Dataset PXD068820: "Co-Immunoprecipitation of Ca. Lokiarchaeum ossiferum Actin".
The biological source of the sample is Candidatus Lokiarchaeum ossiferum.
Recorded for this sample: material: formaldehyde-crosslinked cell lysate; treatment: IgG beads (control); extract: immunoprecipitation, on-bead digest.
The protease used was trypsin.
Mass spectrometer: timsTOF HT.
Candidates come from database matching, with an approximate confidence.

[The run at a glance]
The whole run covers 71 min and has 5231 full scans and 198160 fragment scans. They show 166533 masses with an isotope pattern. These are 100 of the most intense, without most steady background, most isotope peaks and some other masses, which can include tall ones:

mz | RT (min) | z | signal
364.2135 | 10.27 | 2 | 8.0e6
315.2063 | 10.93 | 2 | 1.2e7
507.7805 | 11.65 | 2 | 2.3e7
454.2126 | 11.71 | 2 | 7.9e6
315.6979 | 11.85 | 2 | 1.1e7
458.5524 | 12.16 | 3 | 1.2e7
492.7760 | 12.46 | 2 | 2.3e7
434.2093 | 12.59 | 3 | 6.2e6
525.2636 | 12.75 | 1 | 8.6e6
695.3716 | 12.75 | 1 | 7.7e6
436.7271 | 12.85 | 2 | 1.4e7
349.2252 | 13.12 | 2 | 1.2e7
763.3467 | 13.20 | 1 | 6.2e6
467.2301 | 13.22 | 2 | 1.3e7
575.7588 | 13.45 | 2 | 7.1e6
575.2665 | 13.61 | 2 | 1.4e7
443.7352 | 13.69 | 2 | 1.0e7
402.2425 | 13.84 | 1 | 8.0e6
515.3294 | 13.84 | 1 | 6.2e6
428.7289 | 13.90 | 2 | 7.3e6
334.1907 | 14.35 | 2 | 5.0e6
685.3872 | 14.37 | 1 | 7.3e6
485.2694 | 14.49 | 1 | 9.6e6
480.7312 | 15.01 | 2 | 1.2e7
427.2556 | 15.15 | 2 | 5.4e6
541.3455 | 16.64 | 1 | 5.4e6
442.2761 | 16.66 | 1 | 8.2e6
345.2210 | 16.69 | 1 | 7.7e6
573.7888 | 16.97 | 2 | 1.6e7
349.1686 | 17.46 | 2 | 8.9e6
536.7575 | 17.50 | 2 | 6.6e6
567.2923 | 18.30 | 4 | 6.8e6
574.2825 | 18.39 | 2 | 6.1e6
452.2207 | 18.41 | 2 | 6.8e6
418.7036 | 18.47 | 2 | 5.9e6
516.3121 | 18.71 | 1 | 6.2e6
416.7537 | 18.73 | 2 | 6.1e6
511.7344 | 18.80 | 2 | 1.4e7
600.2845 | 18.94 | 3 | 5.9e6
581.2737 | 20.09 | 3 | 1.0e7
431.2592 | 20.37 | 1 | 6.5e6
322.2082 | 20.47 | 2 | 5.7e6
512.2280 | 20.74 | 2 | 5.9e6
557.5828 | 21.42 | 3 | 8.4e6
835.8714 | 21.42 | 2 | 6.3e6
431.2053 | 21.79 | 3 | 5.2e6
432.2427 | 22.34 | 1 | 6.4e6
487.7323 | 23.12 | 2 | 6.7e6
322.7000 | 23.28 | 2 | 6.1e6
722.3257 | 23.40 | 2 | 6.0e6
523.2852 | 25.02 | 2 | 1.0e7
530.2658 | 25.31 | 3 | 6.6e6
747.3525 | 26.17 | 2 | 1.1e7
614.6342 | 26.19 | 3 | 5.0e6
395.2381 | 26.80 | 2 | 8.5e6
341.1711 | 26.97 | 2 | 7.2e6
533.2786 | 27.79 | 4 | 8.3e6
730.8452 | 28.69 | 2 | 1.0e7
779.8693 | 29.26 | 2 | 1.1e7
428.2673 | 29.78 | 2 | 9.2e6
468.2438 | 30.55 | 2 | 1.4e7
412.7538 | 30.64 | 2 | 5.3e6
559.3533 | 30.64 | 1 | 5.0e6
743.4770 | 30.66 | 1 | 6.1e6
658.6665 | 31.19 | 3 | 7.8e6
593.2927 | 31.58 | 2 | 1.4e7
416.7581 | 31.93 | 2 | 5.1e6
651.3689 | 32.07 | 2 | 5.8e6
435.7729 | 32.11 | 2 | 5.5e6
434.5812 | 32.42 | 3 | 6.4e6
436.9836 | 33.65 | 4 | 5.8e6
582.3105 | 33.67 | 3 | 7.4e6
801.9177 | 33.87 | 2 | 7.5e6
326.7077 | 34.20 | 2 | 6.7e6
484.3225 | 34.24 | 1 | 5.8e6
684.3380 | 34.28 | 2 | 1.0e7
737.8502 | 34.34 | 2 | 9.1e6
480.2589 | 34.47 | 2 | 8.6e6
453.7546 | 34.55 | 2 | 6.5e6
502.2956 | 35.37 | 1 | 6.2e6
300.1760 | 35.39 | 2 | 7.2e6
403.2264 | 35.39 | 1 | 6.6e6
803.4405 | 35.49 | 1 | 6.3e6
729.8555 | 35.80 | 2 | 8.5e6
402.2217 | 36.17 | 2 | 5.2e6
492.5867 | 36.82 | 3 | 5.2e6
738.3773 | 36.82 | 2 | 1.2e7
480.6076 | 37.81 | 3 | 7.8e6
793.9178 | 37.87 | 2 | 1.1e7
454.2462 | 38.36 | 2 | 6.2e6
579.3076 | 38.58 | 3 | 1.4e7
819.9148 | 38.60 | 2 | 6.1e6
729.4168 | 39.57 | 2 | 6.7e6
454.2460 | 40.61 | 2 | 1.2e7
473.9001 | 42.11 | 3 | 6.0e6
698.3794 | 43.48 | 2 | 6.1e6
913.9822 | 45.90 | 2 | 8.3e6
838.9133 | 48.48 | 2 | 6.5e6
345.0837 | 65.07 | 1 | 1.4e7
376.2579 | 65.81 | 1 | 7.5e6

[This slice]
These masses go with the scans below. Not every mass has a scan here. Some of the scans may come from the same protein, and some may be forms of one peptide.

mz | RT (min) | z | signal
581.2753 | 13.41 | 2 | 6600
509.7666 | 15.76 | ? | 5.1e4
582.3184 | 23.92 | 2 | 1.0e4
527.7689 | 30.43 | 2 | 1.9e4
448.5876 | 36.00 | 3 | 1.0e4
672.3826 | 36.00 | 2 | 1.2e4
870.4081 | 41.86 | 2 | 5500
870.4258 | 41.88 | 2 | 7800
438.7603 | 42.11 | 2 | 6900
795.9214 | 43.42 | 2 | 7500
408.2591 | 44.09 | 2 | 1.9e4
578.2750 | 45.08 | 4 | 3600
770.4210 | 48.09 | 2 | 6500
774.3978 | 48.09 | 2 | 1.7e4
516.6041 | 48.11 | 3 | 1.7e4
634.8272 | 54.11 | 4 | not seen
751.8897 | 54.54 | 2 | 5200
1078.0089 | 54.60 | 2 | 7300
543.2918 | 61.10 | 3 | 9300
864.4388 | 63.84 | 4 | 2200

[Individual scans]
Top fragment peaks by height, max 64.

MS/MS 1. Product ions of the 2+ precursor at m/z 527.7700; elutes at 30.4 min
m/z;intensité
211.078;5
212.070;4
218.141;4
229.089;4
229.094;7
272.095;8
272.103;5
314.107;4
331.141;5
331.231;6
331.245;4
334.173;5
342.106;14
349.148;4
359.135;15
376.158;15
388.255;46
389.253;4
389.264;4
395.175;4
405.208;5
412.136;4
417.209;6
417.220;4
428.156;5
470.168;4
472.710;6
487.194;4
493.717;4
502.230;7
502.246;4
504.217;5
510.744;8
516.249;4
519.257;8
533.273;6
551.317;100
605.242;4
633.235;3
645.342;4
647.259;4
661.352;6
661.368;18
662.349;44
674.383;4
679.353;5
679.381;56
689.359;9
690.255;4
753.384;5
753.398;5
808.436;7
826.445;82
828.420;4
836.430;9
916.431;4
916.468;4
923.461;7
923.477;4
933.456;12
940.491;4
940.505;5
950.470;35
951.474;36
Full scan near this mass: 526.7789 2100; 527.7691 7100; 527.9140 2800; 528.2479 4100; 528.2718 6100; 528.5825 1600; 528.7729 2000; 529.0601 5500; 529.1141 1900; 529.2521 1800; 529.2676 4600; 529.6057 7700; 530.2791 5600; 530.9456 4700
Labelled peaks:
* 331.231 = y3 +LAK
* 388.255 = y4 +G
* 551.317 = y5 +Y
* 679.381 = y6 +Q
* 826.445 = y7 +F
* 940.491 = y8 +N
* 229.094 = b2 +NN
* 376.158 = b3 +F
* 504.217 = b4 +Q
* 662.349 = y6-NH3
* 405.208 = y7-NH3++
* 923.461 = y8-NH3
* 212.070 = b2-NH3
* 359.135 = b3-NH3
* 487.194 = b4-NH3
* 519.257 = prec-NH3++
* 334.173 = int. YGL
* 349.148 = int. QYG
Proposed sequence: NNFQYGLAK, probability 99%

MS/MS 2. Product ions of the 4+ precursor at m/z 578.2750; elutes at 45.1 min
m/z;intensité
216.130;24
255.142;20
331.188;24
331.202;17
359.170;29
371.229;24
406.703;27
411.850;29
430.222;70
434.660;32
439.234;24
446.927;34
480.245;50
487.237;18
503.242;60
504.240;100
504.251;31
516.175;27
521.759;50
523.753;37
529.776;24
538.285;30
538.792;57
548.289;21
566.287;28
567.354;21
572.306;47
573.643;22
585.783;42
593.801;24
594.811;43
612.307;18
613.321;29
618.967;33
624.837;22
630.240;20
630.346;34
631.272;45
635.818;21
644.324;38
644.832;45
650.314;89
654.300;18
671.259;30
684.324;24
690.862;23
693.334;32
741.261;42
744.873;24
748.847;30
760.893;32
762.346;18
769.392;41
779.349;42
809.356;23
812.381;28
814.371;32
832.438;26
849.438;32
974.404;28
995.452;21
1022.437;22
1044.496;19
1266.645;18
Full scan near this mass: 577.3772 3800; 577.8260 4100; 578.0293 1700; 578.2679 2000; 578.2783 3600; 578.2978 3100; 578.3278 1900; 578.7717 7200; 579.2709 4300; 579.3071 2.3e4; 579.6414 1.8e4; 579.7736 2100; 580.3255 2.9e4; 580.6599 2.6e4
Labelled peaks:
* 331.202 = y3 +PSK
* 503.242 = y5 +GD
* 650.314 = y6 +F
* 779.349 = y7 +E
* 1022.437 = y9 +DQ
* 406.703 = b7++
* 529.776 = b9++ +VF
* 593.801 = b10++ +Q
* 644.324 = b11++ +T
* 216.130 = y2-H2O
* 566.287 = b5-H2O
* 635.818 = b11-NH3++
* 693.334 = b12-NH3++
* 504.240 = y5 isotope
Proposed sequence: KGNHFIDVFQTDQEFGDPSK isolated at M+1, probability 90%

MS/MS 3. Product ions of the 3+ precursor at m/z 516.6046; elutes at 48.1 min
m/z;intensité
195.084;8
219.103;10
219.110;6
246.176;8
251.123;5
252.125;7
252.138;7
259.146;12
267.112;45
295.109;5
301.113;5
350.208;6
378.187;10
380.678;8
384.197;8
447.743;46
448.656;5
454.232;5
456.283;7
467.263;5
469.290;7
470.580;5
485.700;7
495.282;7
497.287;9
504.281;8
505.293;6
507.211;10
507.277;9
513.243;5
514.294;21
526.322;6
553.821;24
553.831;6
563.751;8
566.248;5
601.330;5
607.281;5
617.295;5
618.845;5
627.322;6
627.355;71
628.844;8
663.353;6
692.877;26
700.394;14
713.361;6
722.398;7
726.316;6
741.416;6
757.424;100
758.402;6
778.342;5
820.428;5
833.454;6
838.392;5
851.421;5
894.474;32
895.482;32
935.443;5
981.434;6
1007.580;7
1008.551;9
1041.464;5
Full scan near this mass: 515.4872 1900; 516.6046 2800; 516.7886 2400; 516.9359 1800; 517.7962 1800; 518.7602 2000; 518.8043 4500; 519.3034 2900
Labelled peaks:
* 514.294 = y4
* 700.394 = y6 +SV
* 757.424 = y7 +G
* 894.474 = y8 +H
* 447.743 = y8++
* 1007.580 = y9 +I
* 504.281 = y9++
* 553.821 = y10++ +V
* 627.355 = y11++ +F
* 692.877 = y12++ +M
* 295.109 = b2 +YM
* 935.443 = b8
* 495.282 = y9-H2O++
* 618.845 = y11-NH3++
* 267.112 = a2
* 378.187 = int. MFV
* 497.287 = int. FVIH
* 895.482 = y8 isotope
Proposed sequence: YMFVIHGSVPELR, probability 99%

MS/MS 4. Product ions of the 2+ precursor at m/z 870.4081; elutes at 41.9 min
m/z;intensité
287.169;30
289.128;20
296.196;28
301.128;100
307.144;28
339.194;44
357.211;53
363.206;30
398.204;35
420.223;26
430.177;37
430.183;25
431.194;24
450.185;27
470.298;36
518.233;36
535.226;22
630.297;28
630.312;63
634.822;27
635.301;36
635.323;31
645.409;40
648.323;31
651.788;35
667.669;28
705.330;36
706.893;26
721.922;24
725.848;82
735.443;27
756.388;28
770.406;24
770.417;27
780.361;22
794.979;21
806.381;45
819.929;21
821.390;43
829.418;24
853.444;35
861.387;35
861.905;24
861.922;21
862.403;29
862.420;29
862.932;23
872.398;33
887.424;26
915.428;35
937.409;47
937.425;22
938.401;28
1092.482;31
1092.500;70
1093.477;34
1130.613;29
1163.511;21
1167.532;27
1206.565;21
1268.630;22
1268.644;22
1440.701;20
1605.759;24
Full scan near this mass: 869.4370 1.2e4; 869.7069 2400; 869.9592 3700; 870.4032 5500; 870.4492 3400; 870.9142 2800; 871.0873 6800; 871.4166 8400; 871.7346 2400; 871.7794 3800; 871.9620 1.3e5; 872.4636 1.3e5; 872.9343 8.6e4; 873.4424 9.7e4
Labelled peaks:
* 307.144 = y2 +C[Carbamidomethyl]K
* 420.223 = y3 +L
* 821.390 = y8
* 518.233 = y10++ +VD
* 1092.500 = y11 +G
* 301.128 = b2 +HY
* 535.226 = b4 +FS
* 648.323 = b5 +L
* 705.330 = b6 +G
* 289.128 = y2-H2O
* 430.183 = b3-H2O
* 630.297 = b5-H2O
* 651.788 = b13-H2O++
* 861.387 = prec-H2O++
* 861.905 = prec-NH3++
* 357.211 = int. SLGV
* 862.403 = prec-NH3++ isotope
Proposed sequence: HYFSLGVDDGAASLC[Carbamidomethyl]K, probability 90%

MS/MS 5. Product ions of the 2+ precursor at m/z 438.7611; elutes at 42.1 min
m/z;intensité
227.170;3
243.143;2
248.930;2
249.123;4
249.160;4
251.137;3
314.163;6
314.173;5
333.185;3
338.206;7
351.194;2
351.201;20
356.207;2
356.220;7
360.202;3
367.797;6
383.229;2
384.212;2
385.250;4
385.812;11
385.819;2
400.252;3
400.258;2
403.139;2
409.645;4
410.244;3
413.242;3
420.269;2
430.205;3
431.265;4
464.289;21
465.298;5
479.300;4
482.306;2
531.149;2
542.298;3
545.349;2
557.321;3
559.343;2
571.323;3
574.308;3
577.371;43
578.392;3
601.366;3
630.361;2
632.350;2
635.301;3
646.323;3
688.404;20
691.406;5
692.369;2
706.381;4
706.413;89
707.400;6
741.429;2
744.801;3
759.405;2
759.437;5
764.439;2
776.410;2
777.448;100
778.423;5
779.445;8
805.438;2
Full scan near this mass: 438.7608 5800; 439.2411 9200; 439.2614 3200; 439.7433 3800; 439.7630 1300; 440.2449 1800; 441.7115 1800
Labelled peaks:
* 351.201 = y3 +FGK
* 464.289 = y4 +L
* 577.371 = y5 +L
* 706.413 = y6 +E
* 777.448 = y7 +A
* 413.242 = b4
* 688.404 = y6-H2O
* 759.437 = y7-H2O
* 314.173 = int. AEL
* 338.206 = int. ELL-H2O
* 356.220 = int. ELL
* 431.265 = int. LLFG
Proposed sequence: VAELLFGK, probability 99%

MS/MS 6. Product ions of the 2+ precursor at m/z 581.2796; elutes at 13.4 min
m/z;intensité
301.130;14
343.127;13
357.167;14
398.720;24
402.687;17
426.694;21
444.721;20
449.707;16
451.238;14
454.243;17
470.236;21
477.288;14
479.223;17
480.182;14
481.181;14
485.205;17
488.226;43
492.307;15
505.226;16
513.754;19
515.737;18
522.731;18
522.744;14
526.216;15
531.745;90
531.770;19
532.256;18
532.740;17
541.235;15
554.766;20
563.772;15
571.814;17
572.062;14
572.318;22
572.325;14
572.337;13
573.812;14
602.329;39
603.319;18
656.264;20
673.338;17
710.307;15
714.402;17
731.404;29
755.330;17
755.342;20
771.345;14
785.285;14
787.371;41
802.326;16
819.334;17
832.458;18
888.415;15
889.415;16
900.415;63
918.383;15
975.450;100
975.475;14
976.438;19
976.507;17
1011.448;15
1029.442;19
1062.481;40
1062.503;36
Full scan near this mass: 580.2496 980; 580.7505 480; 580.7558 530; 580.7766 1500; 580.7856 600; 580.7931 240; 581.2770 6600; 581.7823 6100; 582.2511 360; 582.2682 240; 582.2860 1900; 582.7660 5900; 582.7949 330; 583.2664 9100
Labelled peaks:
* 673.338 = y5
* 787.371 = y6 +N
* 888.415 = y7 +T
* 975.450 = y8 +S
* 488.226 = y8++
* 1062.481 = y9 +S
* 531.745 = y9++
* 755.330 = b7
* 918.383 = b8 +Y
* 479.223 = y8-H2O++
* 522.744 = y9-H2O++
* 889.415 = y7 isotope
Proposed sequence: VSSTNEHYPK, probability 99%

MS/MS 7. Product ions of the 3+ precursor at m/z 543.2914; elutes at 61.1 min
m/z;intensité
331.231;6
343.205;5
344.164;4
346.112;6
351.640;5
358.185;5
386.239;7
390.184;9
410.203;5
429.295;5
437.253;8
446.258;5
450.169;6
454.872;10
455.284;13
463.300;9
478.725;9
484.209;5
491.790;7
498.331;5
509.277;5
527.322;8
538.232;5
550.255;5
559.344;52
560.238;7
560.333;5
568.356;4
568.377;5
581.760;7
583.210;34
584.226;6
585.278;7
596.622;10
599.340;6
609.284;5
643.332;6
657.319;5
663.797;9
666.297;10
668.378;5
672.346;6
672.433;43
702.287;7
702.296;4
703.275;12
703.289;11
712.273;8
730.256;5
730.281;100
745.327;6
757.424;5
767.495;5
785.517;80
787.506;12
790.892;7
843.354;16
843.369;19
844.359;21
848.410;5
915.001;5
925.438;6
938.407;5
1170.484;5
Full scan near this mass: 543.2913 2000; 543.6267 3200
Labelled peaks:
* 331.231 = y3 +IAK
* 446.258 = y4 +D
* 559.344 = y5 +L
* 672.433 = y6 +L
* 785.517 = y7 +L
* 583.210 = b6
* 730.281 = b7 +F
* 843.369 = b8 +I
* 478.725 = b9++ +L
* 767.495 = y7-H2O
* 450.169 = b5-H2O
* 712.273 = b7-H2O
* 702.287 = a7
* 455.284 = int. LLLD
Proposed sequence: AHGDSDFILLLDIAK, probability 99%

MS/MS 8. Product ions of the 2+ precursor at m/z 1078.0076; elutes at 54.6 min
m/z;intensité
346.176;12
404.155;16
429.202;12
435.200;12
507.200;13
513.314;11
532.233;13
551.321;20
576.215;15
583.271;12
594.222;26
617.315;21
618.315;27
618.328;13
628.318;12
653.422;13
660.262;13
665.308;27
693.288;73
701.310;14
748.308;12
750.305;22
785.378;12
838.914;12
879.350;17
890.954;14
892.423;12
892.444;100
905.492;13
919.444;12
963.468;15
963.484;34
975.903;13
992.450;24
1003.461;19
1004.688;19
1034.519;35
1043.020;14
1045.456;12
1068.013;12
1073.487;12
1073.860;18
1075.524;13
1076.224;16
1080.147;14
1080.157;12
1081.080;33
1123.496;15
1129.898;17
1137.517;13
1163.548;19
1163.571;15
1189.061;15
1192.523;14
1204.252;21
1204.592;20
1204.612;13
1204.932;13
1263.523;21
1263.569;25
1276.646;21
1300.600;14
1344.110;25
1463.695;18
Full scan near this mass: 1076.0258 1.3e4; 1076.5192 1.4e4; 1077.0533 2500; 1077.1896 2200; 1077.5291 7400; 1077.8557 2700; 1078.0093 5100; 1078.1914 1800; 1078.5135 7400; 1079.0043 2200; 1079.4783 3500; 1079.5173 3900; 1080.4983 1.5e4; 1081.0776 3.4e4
Labelled peaks:
* 551.321 = y5
* 892.444 = y8 +PED
* 963.484 = y9 +A
* 1034.519 = y10 +A
* 1163.548 = y11 +E
* 1276.646 = y12 +L
* 594.222 = b5
* 693.288 = b6 +V
* 750.305 = b7 +G
* 879.350 = b8 +E
* 992.450 = b9 +L
* 1192.523 = b11 +EA
* 1263.569 = b12 +A
* 576.215 = b5-H2O
* 429.202 = int. GELE
* 583.271 = int. PEDAVA
Proposed sequence: EMDFAVGELEAAPEDAVAYK, probability 90%

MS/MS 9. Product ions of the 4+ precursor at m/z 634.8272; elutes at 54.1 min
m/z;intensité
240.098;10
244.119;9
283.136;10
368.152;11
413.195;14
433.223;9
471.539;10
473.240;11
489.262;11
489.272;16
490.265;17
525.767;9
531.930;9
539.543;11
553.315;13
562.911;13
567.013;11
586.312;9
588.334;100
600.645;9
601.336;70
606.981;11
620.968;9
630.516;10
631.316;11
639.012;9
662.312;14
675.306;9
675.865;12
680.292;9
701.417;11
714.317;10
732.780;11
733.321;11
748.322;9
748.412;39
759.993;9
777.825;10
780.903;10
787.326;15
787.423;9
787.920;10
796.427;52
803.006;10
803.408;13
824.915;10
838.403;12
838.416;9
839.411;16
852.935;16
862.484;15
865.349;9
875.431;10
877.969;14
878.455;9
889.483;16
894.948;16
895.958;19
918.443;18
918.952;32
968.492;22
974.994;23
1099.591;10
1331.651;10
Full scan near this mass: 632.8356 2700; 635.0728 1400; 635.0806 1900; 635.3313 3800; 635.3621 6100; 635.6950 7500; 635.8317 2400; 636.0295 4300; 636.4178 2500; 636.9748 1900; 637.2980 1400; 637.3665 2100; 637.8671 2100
Labelled peaks:
* 489.272 = y5
* 588.334 = y6 +V
* 701.417 = y7 +L
* 889.483 = y9 +GM
* 1331.651 = y13
* 780.903 = y15++ +TK
* 838.416 = y16++ +D
* 894.948 = y17++ +I
* 968.492 = y18++ +F
* 803.408 = y22+++
* 601.336 = b5
* 748.412 = b6 +F
* 852.935 = b15++
* 918.443 = b16++ +M
* 974.994 = b17++ +L
* 473.240 = int. DPFI
* 918.952 = b16++ isotope
Proposed sequence: KDPFIFIDTKPNAC[Carbamidomethyl]GMLVGGLDK, probability 99%

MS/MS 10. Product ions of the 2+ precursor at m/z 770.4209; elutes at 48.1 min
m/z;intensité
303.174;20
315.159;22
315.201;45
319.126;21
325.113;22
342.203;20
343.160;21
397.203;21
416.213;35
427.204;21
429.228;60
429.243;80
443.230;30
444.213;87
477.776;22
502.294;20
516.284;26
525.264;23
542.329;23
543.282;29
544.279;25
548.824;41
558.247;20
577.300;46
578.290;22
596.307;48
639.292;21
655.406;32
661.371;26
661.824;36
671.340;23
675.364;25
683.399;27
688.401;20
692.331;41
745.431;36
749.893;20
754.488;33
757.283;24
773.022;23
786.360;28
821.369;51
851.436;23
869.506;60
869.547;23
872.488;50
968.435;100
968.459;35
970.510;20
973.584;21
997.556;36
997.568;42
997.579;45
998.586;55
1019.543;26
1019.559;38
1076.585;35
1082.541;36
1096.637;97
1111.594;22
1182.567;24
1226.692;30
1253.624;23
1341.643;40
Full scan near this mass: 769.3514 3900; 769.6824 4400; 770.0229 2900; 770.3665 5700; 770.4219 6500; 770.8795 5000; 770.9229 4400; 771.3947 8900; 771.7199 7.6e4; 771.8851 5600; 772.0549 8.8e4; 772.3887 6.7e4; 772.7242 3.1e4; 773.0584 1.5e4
Labelled peaks:
* 315.201 = y3 +PAK
* 429.243 = y4 +N
* 542.329 = y5 +L
* 655.406 = y6 +L
* 754.488 = y7 +V
* 869.506 = y8 +D
* 997.568 = y9 +Q
* 1096.637 = y10 +V
* 548.824 = y10++
* 444.213 = b4
* 543.282 = b5 +V
* 671.340 = b6 +Q
* 786.360 = b7 +D
* 1111.594 = b10 +VLL
* 661.371 = y12-NH3++
* 525.264 = b5-H2O
* 416.213 = a4
* 342.203 = int. LEV
* 343.160 = int. VQD
Proposed sequence: NSLEVQDVLLNPAK, probability 99%

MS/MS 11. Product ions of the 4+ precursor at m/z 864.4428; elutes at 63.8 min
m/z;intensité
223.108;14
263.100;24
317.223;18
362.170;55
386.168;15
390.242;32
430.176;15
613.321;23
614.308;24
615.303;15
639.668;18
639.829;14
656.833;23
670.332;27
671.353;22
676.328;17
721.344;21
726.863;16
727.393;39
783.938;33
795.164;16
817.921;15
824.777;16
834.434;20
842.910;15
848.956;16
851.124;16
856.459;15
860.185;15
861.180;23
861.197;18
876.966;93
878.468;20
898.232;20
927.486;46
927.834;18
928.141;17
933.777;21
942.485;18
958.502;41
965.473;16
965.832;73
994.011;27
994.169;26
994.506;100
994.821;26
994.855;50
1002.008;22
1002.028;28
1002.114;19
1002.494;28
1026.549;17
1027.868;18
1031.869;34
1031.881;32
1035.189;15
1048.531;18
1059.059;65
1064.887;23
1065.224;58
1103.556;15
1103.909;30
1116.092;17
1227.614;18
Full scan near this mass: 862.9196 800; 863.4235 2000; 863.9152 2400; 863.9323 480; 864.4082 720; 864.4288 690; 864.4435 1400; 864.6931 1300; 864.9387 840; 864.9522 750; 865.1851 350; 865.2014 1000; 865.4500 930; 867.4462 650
Labelled peaks:
* 390.242 = y3 +SRK
* 721.344 = y6 +TDD
* 834.434 = y7 +I
* 1227.614 = y11
* 614.308 = y11++
* 727.393 = y13++ +LL
* 783.938 = y14++ +I
* 876.966 = y16++ +GE
* 958.502 = y17++ +Y
* 1002.008 = y18++ +S
* 851.124 = y23+++
* 994.169 = y27+++
* 1031.869 = y28+++ +I
* 1064.887 = y29+++ +V
* 263.100 = b2 +FD
* 362.170 = b3 +V
* 676.328 = b6 +ISN
* 670.332 = b12++
* 726.863 = b13++ +L
* 1103.556 = b30+++
* 842.910 = b15-H2O++
* 860.185 = prec-NH3++++
* 430.176 = int. SNPM
* 1065.224 = y29+++ isotope
Proposed sequence: FDVISNPMHQGLLSYGEILLGAQHITDDSRK, probability 99%

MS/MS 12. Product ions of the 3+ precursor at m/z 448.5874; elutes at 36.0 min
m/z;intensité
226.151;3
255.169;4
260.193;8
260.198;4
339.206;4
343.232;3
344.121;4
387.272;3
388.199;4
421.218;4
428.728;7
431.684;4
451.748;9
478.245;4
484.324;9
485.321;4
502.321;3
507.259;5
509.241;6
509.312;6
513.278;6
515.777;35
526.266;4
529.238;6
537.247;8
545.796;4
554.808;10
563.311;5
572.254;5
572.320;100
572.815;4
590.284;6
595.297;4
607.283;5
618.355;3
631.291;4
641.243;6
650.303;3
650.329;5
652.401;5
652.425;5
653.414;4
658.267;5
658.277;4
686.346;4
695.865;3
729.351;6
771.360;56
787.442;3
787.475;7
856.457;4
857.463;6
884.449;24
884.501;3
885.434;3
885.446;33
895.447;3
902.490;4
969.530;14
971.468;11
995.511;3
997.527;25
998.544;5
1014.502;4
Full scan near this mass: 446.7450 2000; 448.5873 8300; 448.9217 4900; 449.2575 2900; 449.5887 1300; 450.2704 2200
Labelled peaks:
* 260.198 = y2 +LK
* 502.321 = y4 +EI
* 902.490 = y7 +DRE
* 451.748 = y7++
* 515.777 = y8++ +Q
* 572.320 = y9++ +L
* 971.468 = b8
* 507.259 = y8-NH3++
* 563.311 = y9-H2O++
* 513.278 = int. LQDR
* 529.238 = int. QDRE
Proposed sequence: SILQDREEILK, probability 99%

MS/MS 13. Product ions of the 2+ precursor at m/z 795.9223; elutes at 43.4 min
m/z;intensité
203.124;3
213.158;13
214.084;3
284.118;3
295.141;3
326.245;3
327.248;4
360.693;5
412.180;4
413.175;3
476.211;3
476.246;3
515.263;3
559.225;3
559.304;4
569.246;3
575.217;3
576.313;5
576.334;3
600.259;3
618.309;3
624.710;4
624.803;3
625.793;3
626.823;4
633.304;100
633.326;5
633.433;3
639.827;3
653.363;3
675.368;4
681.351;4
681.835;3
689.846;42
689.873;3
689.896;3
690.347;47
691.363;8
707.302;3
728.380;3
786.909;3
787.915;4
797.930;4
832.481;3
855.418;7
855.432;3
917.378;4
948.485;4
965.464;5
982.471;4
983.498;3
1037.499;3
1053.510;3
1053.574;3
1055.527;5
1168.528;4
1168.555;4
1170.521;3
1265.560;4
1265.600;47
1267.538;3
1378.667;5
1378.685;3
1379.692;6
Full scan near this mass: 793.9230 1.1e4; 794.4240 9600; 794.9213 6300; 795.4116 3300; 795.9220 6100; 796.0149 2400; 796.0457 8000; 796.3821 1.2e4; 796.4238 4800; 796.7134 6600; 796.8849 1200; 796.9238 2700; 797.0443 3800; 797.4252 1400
Labelled peaks:
* 576.334 = y5
* 691.363 = y6 +D
* 982.471 = y8 +QY
* 1053.510 = y9 +A
* 1168.555 = y10 +D
* 1265.600 = y11 +P
* 633.304 = y11++
* 1378.685 = y12 +L
* 689.846 = y12++
* 213.158 = b2 +LV
* 326.245 = b3 +L
* 559.304 = y5-NH3
* 965.464 = y8-NH3
* 786.909 = prec-H2O++
* 412.180 = int. PDAQ
* 690.347 = y12++ isotope
Proposed sequence: LVLPDAQYDNITTK, probability 99%

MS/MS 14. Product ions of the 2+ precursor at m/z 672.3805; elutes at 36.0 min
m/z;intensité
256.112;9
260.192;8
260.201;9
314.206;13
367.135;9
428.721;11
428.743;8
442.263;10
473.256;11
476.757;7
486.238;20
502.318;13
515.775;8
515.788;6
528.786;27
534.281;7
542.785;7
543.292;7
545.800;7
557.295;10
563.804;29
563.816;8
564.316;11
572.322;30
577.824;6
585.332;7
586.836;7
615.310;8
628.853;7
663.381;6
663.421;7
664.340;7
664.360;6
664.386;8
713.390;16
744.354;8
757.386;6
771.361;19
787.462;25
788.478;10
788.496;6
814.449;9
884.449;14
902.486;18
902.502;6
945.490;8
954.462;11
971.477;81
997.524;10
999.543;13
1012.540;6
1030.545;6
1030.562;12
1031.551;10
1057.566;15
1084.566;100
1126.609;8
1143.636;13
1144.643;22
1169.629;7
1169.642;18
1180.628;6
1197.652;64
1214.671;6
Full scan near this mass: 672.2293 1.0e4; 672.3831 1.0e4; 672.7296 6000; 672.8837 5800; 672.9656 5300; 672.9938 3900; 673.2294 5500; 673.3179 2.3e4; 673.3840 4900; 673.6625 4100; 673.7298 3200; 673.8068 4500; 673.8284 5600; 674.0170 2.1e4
The same neutral mass as scan 12, at another charge and at about the same time. Shared peaks include scan 12's b8, y2, y4, y7, y8++ and y9++.
Labelled peaks:
* 260.201 = y2 +LK
* 502.318 = y4 +EI
* 787.462 = y6 +RE
* 902.486 = y7 +D
* 1030.545 = y8 +Q
* 515.775 = y8++
* 1143.636 = y9 +L
* 572.322 = y9++
* 628.853 = y10++ +I
* 314.206 = b3 +SIL
* 442.263 = b4 +Q
* 557.295 = b5 +D
* 713.390 = b6 +R
* 971.477 = b8 +EE
* 486.238 = b8++
* 1084.566 = b9 +I
* 542.785 = b9++
* 1197.652 = b10 +L
* 1012.540 = y8-H2O
* 1126.609 = y9-NH3
* 563.804 = y9-NH3++
* 954.462 = b8-NH3
* 534.281 = b9-NH3++
* 1180.628 = b10-NH3
* 1169.642 = a10
* 663.381 = prec-H2O++
* 543.292 = b9++ isotope
Proposed sequence: SILQDREEILK, probability 99%

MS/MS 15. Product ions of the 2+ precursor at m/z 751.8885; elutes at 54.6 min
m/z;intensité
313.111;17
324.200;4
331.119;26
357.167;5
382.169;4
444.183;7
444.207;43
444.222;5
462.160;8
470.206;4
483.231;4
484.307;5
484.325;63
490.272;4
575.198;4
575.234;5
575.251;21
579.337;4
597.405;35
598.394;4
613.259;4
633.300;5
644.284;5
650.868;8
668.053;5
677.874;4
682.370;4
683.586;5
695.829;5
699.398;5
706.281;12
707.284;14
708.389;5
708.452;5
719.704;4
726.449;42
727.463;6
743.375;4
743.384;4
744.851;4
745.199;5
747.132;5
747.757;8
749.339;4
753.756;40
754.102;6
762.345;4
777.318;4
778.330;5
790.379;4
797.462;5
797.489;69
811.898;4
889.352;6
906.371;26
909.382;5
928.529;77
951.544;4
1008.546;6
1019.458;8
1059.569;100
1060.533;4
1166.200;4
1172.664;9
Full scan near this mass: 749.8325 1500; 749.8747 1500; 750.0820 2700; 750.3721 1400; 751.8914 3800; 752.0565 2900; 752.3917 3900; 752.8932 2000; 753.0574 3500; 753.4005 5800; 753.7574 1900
Labelled peaks:
* 484.325 = y4
* 597.405 = y5 +I
* 726.449 = y6 +E
* 797.489 = y7 +A
* 928.529 = y8 +M
* 1059.569 = y9 +M
* 1172.664 = y10 +I
* 650.868 = y11++ +Q
* 331.119 = b3 +DSQ
* 444.207 = b4 +I
* 575.251 = b5 +M
* 706.281 = b6 +M
* 777.318 = b7 +A
* 906.371 = b8 +E
* 1019.458 = b9 +I
* 708.452 = y6-H2O
* 313.111 = b3-H2O
* 889.352 = b8-NH3
* 743.375 = prec-NH3++
Proposed sequence: DSQIMMAEIPIVR, probability 99%

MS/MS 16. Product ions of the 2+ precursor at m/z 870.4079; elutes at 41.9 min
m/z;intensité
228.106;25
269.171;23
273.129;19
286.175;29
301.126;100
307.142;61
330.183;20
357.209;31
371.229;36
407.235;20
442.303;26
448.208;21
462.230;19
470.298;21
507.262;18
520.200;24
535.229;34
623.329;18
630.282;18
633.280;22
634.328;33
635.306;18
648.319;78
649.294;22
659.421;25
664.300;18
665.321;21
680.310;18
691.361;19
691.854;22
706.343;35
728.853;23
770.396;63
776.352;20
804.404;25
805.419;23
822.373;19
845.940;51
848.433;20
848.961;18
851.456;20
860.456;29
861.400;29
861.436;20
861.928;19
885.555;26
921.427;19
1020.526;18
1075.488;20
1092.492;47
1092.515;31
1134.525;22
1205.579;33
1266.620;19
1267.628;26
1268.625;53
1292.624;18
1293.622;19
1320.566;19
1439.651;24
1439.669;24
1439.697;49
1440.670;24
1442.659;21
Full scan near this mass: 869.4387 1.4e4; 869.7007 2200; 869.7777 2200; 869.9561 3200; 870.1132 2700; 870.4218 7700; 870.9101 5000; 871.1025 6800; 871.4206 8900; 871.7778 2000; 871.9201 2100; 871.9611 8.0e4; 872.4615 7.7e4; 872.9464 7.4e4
Same precursor as scan 4 and at about the same time. The peaks in common include that scan's b2, b4, b5, y2 and y11.
Labelled peaks:
* 307.142 = y2 +C[Carbamidomethyl]K
* 507.262 = y4 +SL
* 706.343 = y7 +GAA
* 1092.492 = y11
* 1205.579 = y12 +L
* 1292.624 = y13 +S
* 1439.697 = y14 +F
* 301.126 = b2 +HY
* 535.229 = b4 +FS
* 648.319 = b5 +L
* 804.404 = b7 +GV
* 1320.566 = b13
* 1075.488 = y11-NH3
* 861.400 = prec-H2O++
* 357.209 = int. SLGV
* 1293.622 = y13 isotope
Proposed sequence: HYFSLGVDDGAASLC[Carbamidomethyl]K, probability 99%

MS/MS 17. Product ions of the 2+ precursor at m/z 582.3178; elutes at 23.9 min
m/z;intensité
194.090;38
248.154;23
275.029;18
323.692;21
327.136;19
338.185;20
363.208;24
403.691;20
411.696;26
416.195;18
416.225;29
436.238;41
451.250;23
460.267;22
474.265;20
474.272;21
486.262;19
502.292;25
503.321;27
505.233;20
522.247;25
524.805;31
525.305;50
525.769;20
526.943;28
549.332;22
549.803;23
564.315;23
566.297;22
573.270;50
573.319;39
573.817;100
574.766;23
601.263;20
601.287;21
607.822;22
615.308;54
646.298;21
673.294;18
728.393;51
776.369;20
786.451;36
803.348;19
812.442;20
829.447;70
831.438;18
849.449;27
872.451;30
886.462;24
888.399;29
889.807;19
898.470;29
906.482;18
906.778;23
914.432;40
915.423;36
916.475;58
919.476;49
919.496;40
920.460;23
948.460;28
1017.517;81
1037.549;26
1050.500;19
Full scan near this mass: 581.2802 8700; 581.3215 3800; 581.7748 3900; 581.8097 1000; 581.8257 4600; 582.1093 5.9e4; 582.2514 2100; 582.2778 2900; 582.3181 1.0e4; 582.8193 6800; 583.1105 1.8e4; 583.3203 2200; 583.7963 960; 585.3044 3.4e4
Labelled peaks:
* 436.238 = y4
* 549.332 = y5 +L
* 524.805 = y9++
* 615.308 = b5
* 728.393 = b6 +L
* 829.447 = b7 +T
* 916.475 = b8 +S
* 1017.517 = b9 +T
* 898.470 = b8-H2O
* 573.319 = prec-H2O++
Proposed sequence: DRTELLTSTK, probability 95%

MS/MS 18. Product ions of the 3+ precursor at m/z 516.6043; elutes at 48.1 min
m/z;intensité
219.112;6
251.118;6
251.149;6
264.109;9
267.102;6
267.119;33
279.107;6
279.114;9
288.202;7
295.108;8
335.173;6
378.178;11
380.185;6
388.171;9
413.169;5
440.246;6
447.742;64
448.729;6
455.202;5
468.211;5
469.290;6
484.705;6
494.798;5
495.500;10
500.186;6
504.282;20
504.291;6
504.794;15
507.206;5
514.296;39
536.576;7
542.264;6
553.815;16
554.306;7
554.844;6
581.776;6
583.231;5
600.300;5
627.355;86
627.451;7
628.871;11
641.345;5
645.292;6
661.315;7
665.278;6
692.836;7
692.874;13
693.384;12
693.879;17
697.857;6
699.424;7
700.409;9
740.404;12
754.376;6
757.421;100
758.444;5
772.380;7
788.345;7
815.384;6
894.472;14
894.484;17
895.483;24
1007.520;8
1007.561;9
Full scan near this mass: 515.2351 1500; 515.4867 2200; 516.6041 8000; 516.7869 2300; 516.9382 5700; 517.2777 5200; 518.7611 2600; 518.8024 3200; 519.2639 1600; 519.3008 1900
Same precursor as scan 3 and at about the same time. Shared peaks include scan 3's y7, y8, y8++, y9, y9++, y10++, y11++ and y12++.
Labelled peaks:
* 288.202 = y2 +LR
* 514.296 = y4 +PE
* 700.409 = y6 +SV
* 757.421 = y7 +G
* 894.484 = y8 +H
* 447.742 = y8++
* 1007.561 = y9 +I
* 504.282 = y9++
* 553.815 = y10++ +V
* 627.355 = y11++ +F
* 692.874 = y12++ +M
* 295.108 = b2 +YM
* 740.404 = y7-NH3
* 267.119 = a2
* 251.149 = int. IH
* 279.114 = int. MF
Proposed sequence: YMFVIHGSVPELR, probability 99%

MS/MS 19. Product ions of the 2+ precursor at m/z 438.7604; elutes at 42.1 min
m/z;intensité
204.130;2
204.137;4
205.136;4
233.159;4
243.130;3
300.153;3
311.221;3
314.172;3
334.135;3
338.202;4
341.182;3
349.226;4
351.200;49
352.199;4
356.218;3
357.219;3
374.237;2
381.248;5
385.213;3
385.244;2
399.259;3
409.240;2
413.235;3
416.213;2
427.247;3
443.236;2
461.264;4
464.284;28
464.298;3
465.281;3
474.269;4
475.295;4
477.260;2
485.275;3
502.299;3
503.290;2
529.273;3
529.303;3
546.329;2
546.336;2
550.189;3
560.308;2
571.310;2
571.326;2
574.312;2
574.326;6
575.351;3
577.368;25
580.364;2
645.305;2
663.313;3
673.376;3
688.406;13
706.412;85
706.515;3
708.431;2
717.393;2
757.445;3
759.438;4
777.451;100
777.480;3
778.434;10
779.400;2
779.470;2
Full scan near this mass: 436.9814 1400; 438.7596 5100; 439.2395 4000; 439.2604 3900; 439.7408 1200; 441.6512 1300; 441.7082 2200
Same precursor as scan 5 and at about the same time. Shared peaks include scan 5's b4, y3, y4, y5, y6 and y7.
Labelled peaks:
* 204.137 = y2 +GK
* 351.200 = y3 +F
* 464.284 = y4 +L
* 577.368 = y5 +L
* 706.412 = y6 +E
* 777.451 = y7 +A
* 300.153 = b3 +VAE
* 413.235 = b4 +L
* 673.376 = b6 +LF
* 688.406 = y6-H2O
* 759.438 = y7-H2O
* 385.244 = a4
* 243.130 = int. EL
* 314.172 = int. AEL
* 356.218 = int. ELL
Proposed sequence: VAELLFGK, probability 99%

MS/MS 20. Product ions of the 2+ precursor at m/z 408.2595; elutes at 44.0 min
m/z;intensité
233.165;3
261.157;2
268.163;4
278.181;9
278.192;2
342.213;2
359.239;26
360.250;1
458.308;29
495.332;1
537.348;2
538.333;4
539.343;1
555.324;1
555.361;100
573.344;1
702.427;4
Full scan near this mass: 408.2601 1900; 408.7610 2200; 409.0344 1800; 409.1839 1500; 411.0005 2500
Labelled peaks:
* 359.239 = y3 +ALR
* 458.308 = y4 +V
* 555.361 = y5 +P
* 278.181 = y5++
* 702.427 = y6 +F
* 261.157 = b2 +LF
* 342.213 = y3-NH3
* 538.333 = y5-NH3
* 233.165 = a2
* 268.163 = int. PVA
Proposed sequence: LFPVALR, probability 99%

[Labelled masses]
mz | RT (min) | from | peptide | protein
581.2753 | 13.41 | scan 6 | VSSTNEHYPK | Uncharacterized protein (A0ABY6HSZ7)
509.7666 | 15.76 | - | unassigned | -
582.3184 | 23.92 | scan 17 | DRTELLTSTK | pfdB
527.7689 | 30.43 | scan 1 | NNFQYGLAK | Uncharacterized protein (A0ABY6HQJ0)
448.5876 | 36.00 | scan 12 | SILQDREEILK | Uncharacterized protein (A0ABY6HQJ0)
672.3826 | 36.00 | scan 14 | SILQDREEILK | Uncharacterized protein (A0ABY6HQJ0)
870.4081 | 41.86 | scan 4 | HYFSLGVDDGAASLC[Carbamidomethyl]K | Uncharacterized protein (A0ABY6HQJ0)
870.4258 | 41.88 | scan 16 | HYFSLGVDDGAASLC[Carbamidomethyl]K | Uncharacterized protein (A0ABY6HQJ0)
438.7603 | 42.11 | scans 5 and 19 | VAELLFGK | Uncharacterized protein (A0ABY6HQJ0)
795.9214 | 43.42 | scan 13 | LVLPDAQYDNITTK | CheW-like domain-containing protein (A0ABY6HMF5)
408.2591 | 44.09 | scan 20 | LFPVALR | Uncharacterized protein (A0ABY6HQJ0)
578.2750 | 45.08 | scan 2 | KGNHFIDVFQTDQEFGDPSK isolated at M+1 | Uncharacterized protein (A0ABY6HQJ0)
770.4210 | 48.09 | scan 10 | NSLEVQDVLLNPAK | Uncharacterized protein (A0ABY6HSZ7)
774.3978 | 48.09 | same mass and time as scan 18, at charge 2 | YMFVIHGSVPELR | Uncharacterized protein (A0ABY6HQJ0)
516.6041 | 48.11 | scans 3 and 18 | YMFVIHGSVPELR | Uncharacterized protein (A0ABY6HQJ0)
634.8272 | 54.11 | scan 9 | KDPFIFIDTKPNAC[Carbamidomethyl]GMLVGGLDK | Uncharacterized protein (A0ABY6HQJ0)
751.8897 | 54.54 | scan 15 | DSQIMMAEIPIVR | CheW-like domain-containing protein (A0ABY6HMF5)
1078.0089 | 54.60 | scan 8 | EMDFAVGELEAAPEDAVAYK | pfdB
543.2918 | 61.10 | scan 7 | AHGDSDFILLLDIAK | CheW-like domain-containing protein (A0ABY6HMF5)
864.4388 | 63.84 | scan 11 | FDVISNPMHQGLLSYGEILLGAQHITDDSRK | Uncharacterized protein (A0ABY6HQJ0)

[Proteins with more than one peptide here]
- Scans 1, 2, 3, 4, 5, 9, 11, 12, 14, 16, 18, 19 and 20: 9 peptides of Uncharacterized protein (NEF87_002058, A0ABY6HQJ0). These scans cover residues 4-14, 19-43, 90-112, 144-163, 167-179 and 239-284 of its 405 residues.
- Scans 6 and 10: 2 peptides of Uncharacterized protein (NEF87_002914, A0ABY6HSZ7). These scans cover residues 58-67 and 89-102 of its 150 residues.
- Scans 7, 13 and 15: 3 peptides of CheW-like domain-containing protein (NEF87_000979, A0ABY6HMF5). These scans cover residues 5-17, 150-164 and 328-341 of its 550 residues.
- Scans 8 and 17: 2 peptides of Prefoldin subunit beta (pfdB, A0ABY6HU41). These scans cover residues 41-60 and 70-79 of its 120 residues.